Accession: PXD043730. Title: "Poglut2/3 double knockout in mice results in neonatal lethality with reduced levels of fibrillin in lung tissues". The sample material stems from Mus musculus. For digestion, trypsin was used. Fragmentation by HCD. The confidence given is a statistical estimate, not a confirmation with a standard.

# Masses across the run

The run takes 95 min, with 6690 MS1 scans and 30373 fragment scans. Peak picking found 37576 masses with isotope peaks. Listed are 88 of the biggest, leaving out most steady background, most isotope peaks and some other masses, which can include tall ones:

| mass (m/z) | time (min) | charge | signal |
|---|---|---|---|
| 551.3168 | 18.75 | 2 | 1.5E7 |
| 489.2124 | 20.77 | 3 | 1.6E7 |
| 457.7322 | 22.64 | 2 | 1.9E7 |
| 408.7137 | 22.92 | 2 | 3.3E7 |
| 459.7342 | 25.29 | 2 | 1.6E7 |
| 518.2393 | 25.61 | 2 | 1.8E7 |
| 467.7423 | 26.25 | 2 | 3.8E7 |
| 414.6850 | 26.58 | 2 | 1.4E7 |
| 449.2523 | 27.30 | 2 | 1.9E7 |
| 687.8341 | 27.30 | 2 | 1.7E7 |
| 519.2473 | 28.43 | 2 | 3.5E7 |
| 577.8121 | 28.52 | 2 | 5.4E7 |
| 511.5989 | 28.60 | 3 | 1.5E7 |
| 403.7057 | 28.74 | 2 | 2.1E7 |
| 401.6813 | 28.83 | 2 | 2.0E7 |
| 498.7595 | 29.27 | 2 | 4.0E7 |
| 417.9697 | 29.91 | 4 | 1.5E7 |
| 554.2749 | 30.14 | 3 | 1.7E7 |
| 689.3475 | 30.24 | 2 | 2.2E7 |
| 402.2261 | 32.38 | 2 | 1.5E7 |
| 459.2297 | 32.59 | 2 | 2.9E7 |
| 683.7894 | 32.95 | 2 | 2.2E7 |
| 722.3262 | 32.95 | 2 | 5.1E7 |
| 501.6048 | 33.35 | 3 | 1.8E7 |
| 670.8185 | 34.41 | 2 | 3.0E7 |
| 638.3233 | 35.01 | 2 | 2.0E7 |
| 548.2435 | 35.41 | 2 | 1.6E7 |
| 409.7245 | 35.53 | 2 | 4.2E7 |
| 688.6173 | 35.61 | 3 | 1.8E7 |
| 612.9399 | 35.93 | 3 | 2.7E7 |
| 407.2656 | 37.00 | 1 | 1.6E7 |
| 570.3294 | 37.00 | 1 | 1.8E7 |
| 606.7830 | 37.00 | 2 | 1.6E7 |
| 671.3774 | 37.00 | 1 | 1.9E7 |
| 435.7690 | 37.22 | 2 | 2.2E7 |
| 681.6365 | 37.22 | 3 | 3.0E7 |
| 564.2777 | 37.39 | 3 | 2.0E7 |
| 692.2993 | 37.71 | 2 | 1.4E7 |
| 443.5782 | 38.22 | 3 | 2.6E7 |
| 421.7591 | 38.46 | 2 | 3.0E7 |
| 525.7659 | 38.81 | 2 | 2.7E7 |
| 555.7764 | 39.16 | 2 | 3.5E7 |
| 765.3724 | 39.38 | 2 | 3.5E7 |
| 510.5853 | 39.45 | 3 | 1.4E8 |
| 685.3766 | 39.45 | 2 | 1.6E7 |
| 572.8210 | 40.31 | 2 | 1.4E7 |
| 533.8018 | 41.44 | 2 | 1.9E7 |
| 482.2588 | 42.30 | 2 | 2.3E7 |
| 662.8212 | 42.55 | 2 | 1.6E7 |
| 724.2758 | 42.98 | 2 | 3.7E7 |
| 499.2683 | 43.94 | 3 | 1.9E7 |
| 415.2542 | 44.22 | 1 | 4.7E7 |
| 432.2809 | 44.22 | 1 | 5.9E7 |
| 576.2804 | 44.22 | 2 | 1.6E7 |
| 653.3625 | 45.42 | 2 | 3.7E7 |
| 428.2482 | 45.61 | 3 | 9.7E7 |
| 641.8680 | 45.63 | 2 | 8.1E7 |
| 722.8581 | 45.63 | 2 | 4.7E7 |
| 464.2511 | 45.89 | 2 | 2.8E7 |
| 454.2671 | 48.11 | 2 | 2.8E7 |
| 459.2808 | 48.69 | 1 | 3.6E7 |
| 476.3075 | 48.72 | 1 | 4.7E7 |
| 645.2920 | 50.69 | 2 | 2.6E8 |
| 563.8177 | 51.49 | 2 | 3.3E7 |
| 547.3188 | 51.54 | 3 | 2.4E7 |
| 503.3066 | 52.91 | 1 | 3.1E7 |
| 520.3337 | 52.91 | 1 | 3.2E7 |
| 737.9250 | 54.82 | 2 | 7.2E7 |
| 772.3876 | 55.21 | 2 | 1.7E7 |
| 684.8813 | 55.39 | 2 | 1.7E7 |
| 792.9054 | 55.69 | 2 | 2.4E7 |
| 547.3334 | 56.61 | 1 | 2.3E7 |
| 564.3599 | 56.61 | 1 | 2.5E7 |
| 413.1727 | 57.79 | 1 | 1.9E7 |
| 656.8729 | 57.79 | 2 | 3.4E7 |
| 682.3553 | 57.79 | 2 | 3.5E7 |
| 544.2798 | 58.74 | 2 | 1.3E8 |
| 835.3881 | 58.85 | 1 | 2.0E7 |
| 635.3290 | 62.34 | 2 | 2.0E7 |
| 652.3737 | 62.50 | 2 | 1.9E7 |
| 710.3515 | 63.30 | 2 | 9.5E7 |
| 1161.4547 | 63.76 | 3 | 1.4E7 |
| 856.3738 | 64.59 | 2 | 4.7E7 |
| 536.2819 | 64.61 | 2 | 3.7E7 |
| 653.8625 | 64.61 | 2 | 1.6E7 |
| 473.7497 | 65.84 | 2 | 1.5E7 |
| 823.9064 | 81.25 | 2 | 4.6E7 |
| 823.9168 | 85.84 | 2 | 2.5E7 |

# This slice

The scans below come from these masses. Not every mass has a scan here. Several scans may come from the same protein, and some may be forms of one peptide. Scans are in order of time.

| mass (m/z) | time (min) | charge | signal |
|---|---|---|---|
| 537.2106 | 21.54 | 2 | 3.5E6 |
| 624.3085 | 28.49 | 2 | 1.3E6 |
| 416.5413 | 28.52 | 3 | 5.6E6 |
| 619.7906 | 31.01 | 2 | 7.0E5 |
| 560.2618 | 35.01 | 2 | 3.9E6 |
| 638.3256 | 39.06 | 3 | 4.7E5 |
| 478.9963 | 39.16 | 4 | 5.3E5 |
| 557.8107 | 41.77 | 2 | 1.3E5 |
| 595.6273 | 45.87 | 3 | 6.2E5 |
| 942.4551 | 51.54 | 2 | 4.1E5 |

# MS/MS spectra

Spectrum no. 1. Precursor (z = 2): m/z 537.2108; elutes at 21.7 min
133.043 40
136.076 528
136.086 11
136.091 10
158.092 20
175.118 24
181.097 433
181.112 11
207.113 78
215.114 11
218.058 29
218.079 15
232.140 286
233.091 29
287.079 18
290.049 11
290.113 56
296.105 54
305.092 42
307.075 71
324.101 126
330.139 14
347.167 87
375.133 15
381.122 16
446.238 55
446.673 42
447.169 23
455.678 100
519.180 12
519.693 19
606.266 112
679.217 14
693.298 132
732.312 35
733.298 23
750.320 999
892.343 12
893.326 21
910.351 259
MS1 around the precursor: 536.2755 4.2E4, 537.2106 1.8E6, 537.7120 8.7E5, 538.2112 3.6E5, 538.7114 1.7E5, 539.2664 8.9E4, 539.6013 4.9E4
Annotated peaks: y1+ at 175.118, y2+ at 232.140, y3+ at 347.167, y4+ at 446.238, y5+ at 606.266, y6+ at 693.298, y7+ at 750.320, y8+ at 910.351, y8++ at 455.678, b2+ at 324.101, b3+ at 381.122, y1-NH3+ at 158.092, y2-NH3+ at 215.114, y3-NH3+ at 330.139, y7-H2O+ at 732.312, y7-NH3+ at 733.298, y8-H2O+ at 892.343, y8-NH3+ at 893.326, y8-H2O++ at 446.673, y8-NH3++ at 447.169, a2+ at 296.105, int(C[Carbamidomethyl]G) at 218.058, int(C[Carbamidomethyl]GS-H2O) at 287.079, int(C[Carbamidomethyl]GS) at 305.092, int(C[Carbamidomethyl]VD) at 375.133, immonium C(cam) at 133.043, immonium Y at 136.076
Candidate: YC[Carbamidomethyl]GSC[Carbamidomethyl]VDGR - 99%
Source protein: CCN family member 1 (Ccn1, P18406)

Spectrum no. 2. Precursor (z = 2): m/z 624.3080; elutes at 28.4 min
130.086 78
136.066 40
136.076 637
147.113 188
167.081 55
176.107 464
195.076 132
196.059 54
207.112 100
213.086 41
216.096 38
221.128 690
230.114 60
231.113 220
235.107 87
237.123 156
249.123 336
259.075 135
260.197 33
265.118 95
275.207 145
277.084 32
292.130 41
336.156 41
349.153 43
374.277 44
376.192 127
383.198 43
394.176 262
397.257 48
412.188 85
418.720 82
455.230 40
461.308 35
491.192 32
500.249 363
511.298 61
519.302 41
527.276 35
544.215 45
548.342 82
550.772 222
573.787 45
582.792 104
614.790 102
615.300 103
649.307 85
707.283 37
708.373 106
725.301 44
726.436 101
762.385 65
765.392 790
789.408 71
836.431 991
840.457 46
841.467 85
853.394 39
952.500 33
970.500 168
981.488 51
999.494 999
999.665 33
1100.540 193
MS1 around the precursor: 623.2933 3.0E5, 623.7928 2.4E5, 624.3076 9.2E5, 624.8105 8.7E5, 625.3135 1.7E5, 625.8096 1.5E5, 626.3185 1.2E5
Annotated peaks: y1+ at 147.113, y2+ at 275.207, y3+ at 374.277, y4+ at 461.308, y5+ at 548.342, y6+ at 708.373, y7+ at 765.392, y7++ at 383.198, y8+ at 836.431, y8++ at 418.720, y9+ at 999.494, y9++ at 500.249, y10+ at 1100.540, y10++ at 550.772, b2+ at 249.123, b3+ at 412.188, y1-NH3+ at 130.086, y9-H2O+ at 981.488, b2-H2O+ at 231.113, b3-H2O+ at 394.176, a2+ at 221.128, prec-H2O++ at 615.300, int(YA-CO) at 207.112, int(YA) at 235.107, int(TY-CO) at 237.123, int(TY) at 265.118, int(YAG) at 292.130, int(TYA) at 336.156, immonium Y at 136.076
Candidate: FTYAGC[Carbamidomethyl]SSVKK - 99%
Source protein: CCN family member 1 (Ccn1, P18406)

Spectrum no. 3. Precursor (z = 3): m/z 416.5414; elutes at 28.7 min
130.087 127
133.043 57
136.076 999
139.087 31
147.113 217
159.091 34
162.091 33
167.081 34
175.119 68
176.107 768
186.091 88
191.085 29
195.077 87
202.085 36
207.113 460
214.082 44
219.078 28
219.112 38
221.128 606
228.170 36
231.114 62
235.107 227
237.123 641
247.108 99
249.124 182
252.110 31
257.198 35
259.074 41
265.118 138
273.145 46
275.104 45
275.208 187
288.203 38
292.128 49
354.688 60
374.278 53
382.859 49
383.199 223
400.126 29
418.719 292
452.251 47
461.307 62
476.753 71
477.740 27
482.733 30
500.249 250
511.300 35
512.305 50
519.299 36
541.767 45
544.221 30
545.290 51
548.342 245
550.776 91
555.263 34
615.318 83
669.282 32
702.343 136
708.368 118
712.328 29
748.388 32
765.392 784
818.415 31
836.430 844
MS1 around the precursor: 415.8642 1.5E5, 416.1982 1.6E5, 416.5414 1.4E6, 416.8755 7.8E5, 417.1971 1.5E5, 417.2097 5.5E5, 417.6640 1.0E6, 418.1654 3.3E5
The same neutral mass as scan 2, at another charge and at about the same time. Recurring here: scan 2's y5+, y6+, y7+, y7++, y8+, y8++, y9++ and y10++.
Annotated peaks: y1+ at 147.113, y2+ at 275.208, y3+ at 374.278, y4+ at 461.307, y5+ at 548.342, y6+ at 708.368, y6++ at 354.688, y7+ at 765.392, y7++ at 383.199, y8+ at 836.430, y8++ at 418.719, y9++ at 500.249, y10++ at 550.776, b2+ at 249.124, y1-NH3+ at 130.087, y2-H2O+ at 257.198, y8-H2O+ at 818.415, y10-H2O++ at 541.767, b2-H2O+ at 231.114, a2+ at 221.128, int(YA-CO) at 207.113, int(VK) at 228.170, int(YA) at 235.107, int(TY-CO) at 237.123, int(TY-H2O) at 247.108, int(TY) at 265.118, int(YAG) at 292.128, immonium C(cam) at 133.043, immonium Y at 136.076
Candidate: FTYAGC[Carbamidomethyl]SSVKK - 99%
Source protein: CCN family member 1 (Ccn1, P18406)

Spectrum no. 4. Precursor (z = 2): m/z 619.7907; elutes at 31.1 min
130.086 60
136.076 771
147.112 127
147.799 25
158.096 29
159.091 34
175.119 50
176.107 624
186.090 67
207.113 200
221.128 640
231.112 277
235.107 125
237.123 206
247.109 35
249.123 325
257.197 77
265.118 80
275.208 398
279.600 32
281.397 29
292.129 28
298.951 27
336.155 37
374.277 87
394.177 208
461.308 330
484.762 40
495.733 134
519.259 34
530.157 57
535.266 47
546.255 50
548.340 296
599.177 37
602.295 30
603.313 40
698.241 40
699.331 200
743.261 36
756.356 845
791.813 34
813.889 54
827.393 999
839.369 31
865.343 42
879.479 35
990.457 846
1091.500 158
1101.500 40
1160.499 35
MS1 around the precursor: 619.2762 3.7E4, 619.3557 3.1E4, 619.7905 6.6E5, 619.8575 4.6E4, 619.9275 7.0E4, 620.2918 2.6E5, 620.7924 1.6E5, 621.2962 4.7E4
Relative to scan 2, this peptide measures about 9.03 Da lighter. The peaks in common include that scan's b2+, y1+, y2+, y3+, y4+ and y5+. Moved by the same mass, divided by the ion's charge: scan 2's y6+ to 699.331, y7+ to 756.356, y8+ to 827.393, y9+ to 990.457, y9++ to 495.733.
Annotated peaks: y1+ at 147.112, y2+ at 275.208, y3+ at 374.277, y4+ at 461.308, y5+ at 548.340, y6+ at 699.331, y7+ at 756.356, y8+ at 827.393, y9+ at 990.457, y9++ at 495.733, y10+ at 1091.500, y10++ at 546.255, b2+ at 249.123, y1-NH3+ at 130.086, y2-H2O+ at 257.197, b2-H2O+ at 231.112, b3-H2O+ at 394.177, a2+ at 221.128, int(YA-CO) at 207.113, int(YA) at 235.107, int(TY-CO) at 237.123, int(TY-H2O) at 247.109, int(TY) at 265.118, int(YAG) at 292.129, int(TYA) at 336.155, immonium Y at 136.076
Candidate: FTYAGC[Trioxidation]SSVKK - 90%
Source protein: CCN family member 1 (Ccn1, P18406)

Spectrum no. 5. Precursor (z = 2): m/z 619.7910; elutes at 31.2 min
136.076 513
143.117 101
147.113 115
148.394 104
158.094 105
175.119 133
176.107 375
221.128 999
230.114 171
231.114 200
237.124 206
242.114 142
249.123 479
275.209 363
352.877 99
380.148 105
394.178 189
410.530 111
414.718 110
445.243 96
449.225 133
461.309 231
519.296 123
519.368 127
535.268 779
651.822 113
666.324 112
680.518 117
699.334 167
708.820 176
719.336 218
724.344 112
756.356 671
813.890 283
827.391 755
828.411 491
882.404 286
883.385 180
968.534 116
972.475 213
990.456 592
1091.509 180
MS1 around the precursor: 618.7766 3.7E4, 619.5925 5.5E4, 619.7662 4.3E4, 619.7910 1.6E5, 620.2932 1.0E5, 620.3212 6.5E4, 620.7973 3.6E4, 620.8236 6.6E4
Same precursor as scan 4 and at about the same time. The peaks in common include that scan's y1+, y2+, y4+, y6+, y7+, y8+, y9+ and y10+.
Annotated peaks: y1+ at 147.113, y2+ at 275.209, y4+ at 461.309, y6+ at 699.334, y7+ at 756.356, y8+ at 827.391, y9+ at 990.456, y10+ at 1091.509, b2+ at 249.123, b2-H2O+ at 231.114, b3-H2O+ at 394.178, a2+ at 221.128, immonium Y at 136.076
Candidate: FTYAGC[Trioxidation]SSVKK - 85% / anything else - 15%
Source protein: CCN family member 1 (Ccn1, P18406)

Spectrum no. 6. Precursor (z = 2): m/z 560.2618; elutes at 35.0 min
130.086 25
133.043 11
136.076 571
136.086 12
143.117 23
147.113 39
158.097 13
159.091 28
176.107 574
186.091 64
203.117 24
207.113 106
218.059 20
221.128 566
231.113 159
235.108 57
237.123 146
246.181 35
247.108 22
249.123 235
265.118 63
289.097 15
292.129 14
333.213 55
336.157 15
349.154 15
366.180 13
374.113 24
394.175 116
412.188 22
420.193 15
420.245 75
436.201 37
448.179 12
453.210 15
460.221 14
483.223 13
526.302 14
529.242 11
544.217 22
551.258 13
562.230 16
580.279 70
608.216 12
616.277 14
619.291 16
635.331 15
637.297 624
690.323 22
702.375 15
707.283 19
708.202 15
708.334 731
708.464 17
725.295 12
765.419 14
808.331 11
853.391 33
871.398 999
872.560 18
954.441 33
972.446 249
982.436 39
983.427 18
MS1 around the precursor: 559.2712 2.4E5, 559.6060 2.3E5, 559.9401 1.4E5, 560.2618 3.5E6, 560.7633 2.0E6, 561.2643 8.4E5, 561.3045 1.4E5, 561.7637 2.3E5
Compared with scan 2, the neutral mass is about 128.09 Da lighter. The peaks in common include scan 2's b2+, b3+ and y1+. Moved by the same mass: that scan's y3+ to 246.181 (y2+ here), y4+ to 333.213 (y3+ here), y5+ to 420.245 (y4+ here), y6+ to 580.279 (y5+ here), y7+ to 637.297 (y6+ here).
Annotated peaks: y1+ at 147.113, y2+ at 246.181, y3+ at 333.213, y4+ at 420.245, y5+ at 580.279, y6+ at 637.297, y7+ at 708.334, y8+ at 871.398, y8++ at 436.201, y9+ at 972.446, b2+ at 249.123, b3+ at 412.188, b4+ at 483.223, y1-NH3+ at 130.086, y6-H2O+ at 619.291, y7-H2O+ at 690.323, y8-H2O+ at 853.391, y9-H2O+ at 954.441, b2-H2O+ at 231.113, b3-H2O+ at 394.175, a2+ at 221.128, prec-H2O++ at 551.258, int(YA-CO) at 207.113, int(GC[Carbamidomethyl]) at 218.059, int(YA) at 235.108, int(TY-CO) at 237.123, int(TY-H2O) at 247.108, int(TY) at 265.118, int(AGC[Carbamidomethyl]) at 289.097, int(YAG) at 292.129, int(TYA) at 336.157, immonium C(cam) at 133.043, immonium Y at 136.076
Candidate: FTYAGC[Carbamidomethyl]SSVK - 99%
Source protein: CCN family member 1 (Ccn1, P18406)

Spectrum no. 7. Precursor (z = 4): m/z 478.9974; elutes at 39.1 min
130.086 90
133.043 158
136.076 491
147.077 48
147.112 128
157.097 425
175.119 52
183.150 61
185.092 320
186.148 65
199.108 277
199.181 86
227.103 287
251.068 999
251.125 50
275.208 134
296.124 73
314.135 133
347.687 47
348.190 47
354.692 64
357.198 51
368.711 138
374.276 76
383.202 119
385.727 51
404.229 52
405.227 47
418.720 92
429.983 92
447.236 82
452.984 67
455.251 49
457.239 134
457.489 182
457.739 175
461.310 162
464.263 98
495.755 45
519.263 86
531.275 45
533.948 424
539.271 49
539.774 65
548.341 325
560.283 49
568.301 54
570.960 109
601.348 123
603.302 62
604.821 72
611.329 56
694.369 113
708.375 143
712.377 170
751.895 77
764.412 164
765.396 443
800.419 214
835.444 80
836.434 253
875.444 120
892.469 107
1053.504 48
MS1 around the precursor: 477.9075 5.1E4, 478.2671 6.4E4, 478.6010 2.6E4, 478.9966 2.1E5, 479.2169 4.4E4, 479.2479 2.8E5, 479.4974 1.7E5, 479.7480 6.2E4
Relative to scan 3, the neutral mass is about 665.36 Da heavier. The peaks in common include scan 3's y4+, y5+, y6+, y6++, y7+, y7++, y8+ and y8++.
Annotated peaks: y1+ at 147.112, y2+ at 275.208, y3+ at 374.276, y4+ at 461.310, y5+ at 548.341, y6+ at 708.375, y6++ at 354.692, y7+ at 765.396, y7++ at 383.202, y8+ at 836.434, y8++ at 418.720, y13++ at 751.895, y14++ at 800.419, y14+++ at 533.948, y16++++ at 457.239, b2+ at 185.092, b3+ at 314.135, b8++ at 457.739, b9++ at 539.271, b11++ at 603.302, y1-NH3+ at 130.086, b3-H2O+ at 296.124, a2+ at 157.097, int(PE-CO) at 199.108, int(PE) at 227.103, int(RFT) at 405.227, int(PVRFT) at 601.348, int(PVRFTY) at 764.412, immonium C(cam) at 133.043, immonium Y at 136.076, y16++++ isotope at 457.489, b9++ isotope at 539.774
Candidate: SPEPVRFTYAGC[Carbamidomethyl]SSVKK - 99%
Source protein: CCN family member 1 (Ccn1, P18406)

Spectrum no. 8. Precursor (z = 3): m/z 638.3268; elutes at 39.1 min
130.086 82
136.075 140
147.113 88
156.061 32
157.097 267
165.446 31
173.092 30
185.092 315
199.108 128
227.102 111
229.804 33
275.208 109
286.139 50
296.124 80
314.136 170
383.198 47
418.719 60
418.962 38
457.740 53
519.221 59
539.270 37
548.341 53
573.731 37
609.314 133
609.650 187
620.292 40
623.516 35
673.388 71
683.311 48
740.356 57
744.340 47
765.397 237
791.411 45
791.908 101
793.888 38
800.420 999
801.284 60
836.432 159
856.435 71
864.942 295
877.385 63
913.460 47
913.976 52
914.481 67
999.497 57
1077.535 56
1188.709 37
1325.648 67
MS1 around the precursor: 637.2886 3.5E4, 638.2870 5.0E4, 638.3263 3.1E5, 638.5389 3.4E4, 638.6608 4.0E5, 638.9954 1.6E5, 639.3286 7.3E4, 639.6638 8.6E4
Same neutral mass as scan 7, in a different charge state and at about the same time. The peaks in common include that scan's y1+, y2+, y5+, y7+, y7++, y8+, y8++ and y14++.
Annotated peaks: y1+ at 147.113, y2+ at 275.208, y5+ at 548.341, y7+ at 765.397, y7++ at 383.198, y8+ at 836.432, y8++ at 418.719, y9+ at 999.497, y14++ at 800.420, y15++ at 864.942, y16++ at 913.460, y16+++ at 609.314, b2+ at 185.092, b3+ at 314.136, b8+ at 914.481, b8++ at 457.740, b9+ at 1077.535, b9++ at 539.270, b12++ at 683.311, y1-NH3+ at 130.086, y14-H2O++ at 791.411, y14-NH3++ at 791.908, y15-NH3++ at 856.435, b3-H2O+ at 296.124, a2+ at 157.097, a3+ at 286.139, int(PE-CO) at 199.108, int(PE) at 227.102, immonium Y at 136.075, y16+++ isotope at 609.650
Candidate: SPEPVRFTYAGC[Carbamidomethyl]SSVKK - 99%
Source protein: CCN family member 1 (Ccn1, P18406)

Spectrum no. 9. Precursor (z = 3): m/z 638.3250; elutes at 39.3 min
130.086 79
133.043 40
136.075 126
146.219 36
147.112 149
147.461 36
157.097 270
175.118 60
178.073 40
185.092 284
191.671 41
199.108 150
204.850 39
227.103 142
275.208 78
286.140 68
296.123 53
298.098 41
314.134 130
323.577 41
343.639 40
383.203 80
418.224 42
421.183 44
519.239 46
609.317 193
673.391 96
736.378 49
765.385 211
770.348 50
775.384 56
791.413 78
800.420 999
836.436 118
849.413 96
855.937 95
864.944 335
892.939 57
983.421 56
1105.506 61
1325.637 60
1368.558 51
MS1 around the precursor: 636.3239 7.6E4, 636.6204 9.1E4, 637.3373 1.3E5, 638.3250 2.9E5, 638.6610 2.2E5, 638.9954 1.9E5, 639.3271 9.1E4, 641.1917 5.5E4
Same precursor as scan 8 and at about the same time. Shared peaks include scan 8's y1+, y2+, y7+, y7++, y8+, y14++, y15++ and y16+++.
Annotated peaks: y1+ at 147.112, y2+ at 275.208, y7+ at 765.385, y7++ at 383.203, y8+ at 836.436, y14++ at 800.420, y15++ at 864.944, y16+++ at 609.317, b2+ at 185.092, b3+ at 314.134, b14++ at 770.348, y1-NH3+ at 130.086, y14-H2O++ at 791.413, y15-H2O++ at 855.937, b3-H2O+ at 296.123, a2+ at 157.097, a3+ at 286.140, int(PE-CO) at 199.108, int(PE) at 227.103, immonium C(cam) at 133.043, immonium Y at 136.075
Candidate: SPEPVRFTYAGC[Carbamidomethyl]SSVKK - 90%
Source protein: CCN family member 1 (Ccn1, P18406)

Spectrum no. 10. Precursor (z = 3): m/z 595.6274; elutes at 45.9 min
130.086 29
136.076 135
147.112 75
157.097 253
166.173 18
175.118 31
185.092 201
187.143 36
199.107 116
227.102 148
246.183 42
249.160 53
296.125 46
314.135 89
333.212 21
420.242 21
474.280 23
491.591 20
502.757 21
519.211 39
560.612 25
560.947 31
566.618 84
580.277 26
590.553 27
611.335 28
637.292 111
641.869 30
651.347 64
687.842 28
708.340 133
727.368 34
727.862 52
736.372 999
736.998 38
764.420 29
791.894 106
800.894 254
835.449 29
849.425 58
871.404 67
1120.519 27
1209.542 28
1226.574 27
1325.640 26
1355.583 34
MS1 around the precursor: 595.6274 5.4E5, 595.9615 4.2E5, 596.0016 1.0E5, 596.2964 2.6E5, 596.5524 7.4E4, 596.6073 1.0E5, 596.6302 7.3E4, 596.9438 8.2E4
Against scan 9, the neutral mass is about 128.09 Da lighter. Recurring here: that scan's b2+, b3+ and y1+. Moved by the same mass, divided by the ion's charge: that scan's y7+ to 637.292 (y6+ here), y8+ to 708.340 (y7+ here), y14++ to 736.372 (y13++ here), y15++ to 800.894 (y14++ here), y16+++ to 566.618 (y15+++ here).
Annotated peaks: y1+ at 147.112, y2+ at 246.183, y3+ at 333.212, y4+ at 420.242, y5+ at 580.277, y6+ at 637.292, y7+ at 708.340, y8+ at 871.404, y12++ at 687.842, y13++ at 736.372, y14++ at 800.894, y15++ at 849.425, y15+++ at 566.618, b2+ at 185.092, b3+ at 314.135, y1-NH3+ at 130.086, y13-H2O++ at 727.368, y13-NH3++ at 727.862, y14-H2O++ at 791.894, b3-H2O+ at 296.125, a2+ at 157.097, int(PE-CO) at 199.107, int(PE) at 227.102, immonium Y at 136.076
Candidate: SPEPVRFTYAGC[Carbamidomethyl]SSVK - 99%
Source protein: CCN family member 1 (Ccn1, P18406)

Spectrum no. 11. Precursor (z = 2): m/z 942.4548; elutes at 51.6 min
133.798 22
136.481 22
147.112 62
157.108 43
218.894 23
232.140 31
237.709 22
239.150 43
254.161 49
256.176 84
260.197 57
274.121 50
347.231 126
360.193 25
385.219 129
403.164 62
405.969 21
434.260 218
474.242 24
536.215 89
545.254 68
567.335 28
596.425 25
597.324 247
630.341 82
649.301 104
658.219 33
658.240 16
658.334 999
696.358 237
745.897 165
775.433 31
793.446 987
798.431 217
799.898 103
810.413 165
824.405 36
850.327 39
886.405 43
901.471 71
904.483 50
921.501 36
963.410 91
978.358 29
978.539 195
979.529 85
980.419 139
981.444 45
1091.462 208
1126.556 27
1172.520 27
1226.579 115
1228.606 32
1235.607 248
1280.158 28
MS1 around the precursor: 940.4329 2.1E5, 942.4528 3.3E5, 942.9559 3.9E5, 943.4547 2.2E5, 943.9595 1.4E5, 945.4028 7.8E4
Annotated peaks: y1+ at 147.112, y2+ at 260.197, y3+ at 347.231, y4+ at 434.260, y5+ at 597.324, y7+ at 793.446, y8+ at 921.501, y9+ at 978.539, y11+ at 1226.579, b2+ at 274.121, b3+ at 403.164, b5+ at 658.334, b8+ at 963.410, b9+ at 1091.462, y7-H2O+ at 775.433, y8-NH3+ at 904.483, a5+ at 630.341, int(RP) at 254.161, int(VR) at 256.176, int(PVY) at 360.193, int(EVR) at 385.219, int(C[Carbamidomethyl]EVR) at 545.254
Candidate: IC[Carbamidomethyl]EVRPC[Trioxidation]GQPVYSSLK - 85% / anything else - 15%
Source protein: CCN family member 1 (Ccn1, P18406)

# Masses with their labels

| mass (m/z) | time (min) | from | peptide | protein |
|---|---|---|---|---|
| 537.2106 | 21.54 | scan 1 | YC[Carbamidomethyl]GSC[Carbamidomethyl]VDGR | Ccn1 |
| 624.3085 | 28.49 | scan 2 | FTYAGC[Carbamidomethyl]SSVKK | Ccn1 |
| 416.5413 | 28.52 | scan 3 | FTYAGC[Carbamidomethyl]SSVKK | Ccn1 |
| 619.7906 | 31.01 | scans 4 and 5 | FTYAGC[Trioxidation]SSVKK | Ccn1 |
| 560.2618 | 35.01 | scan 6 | FTYAGC[Carbamidomethyl]SSVK | Ccn1 |
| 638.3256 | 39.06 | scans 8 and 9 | SPEPVRFTYAGC[Carbamidomethyl]SSVKK | Ccn1 |
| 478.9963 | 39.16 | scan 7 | SPEPVRFTYAGC[Carbamidomethyl]SSVKK | Ccn1 |
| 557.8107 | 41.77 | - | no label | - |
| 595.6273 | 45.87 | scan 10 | SPEPVRFTYAGC[Carbamidomethyl]SSVK | Ccn1 |
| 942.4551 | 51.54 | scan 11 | IC[Carbamidomethyl]EVRPC[Trioxidation]GQPVYSSLK | Ccn1 |

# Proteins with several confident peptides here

- Scans 1, 2, 3, 4, 5, 6, 7, 8, 9, 10 and 11: 6 peptides of CCN family member 1 (Ccn1, P18406). These scans cover residues 264-279, 290-306 and 311-319 of its 379 residues.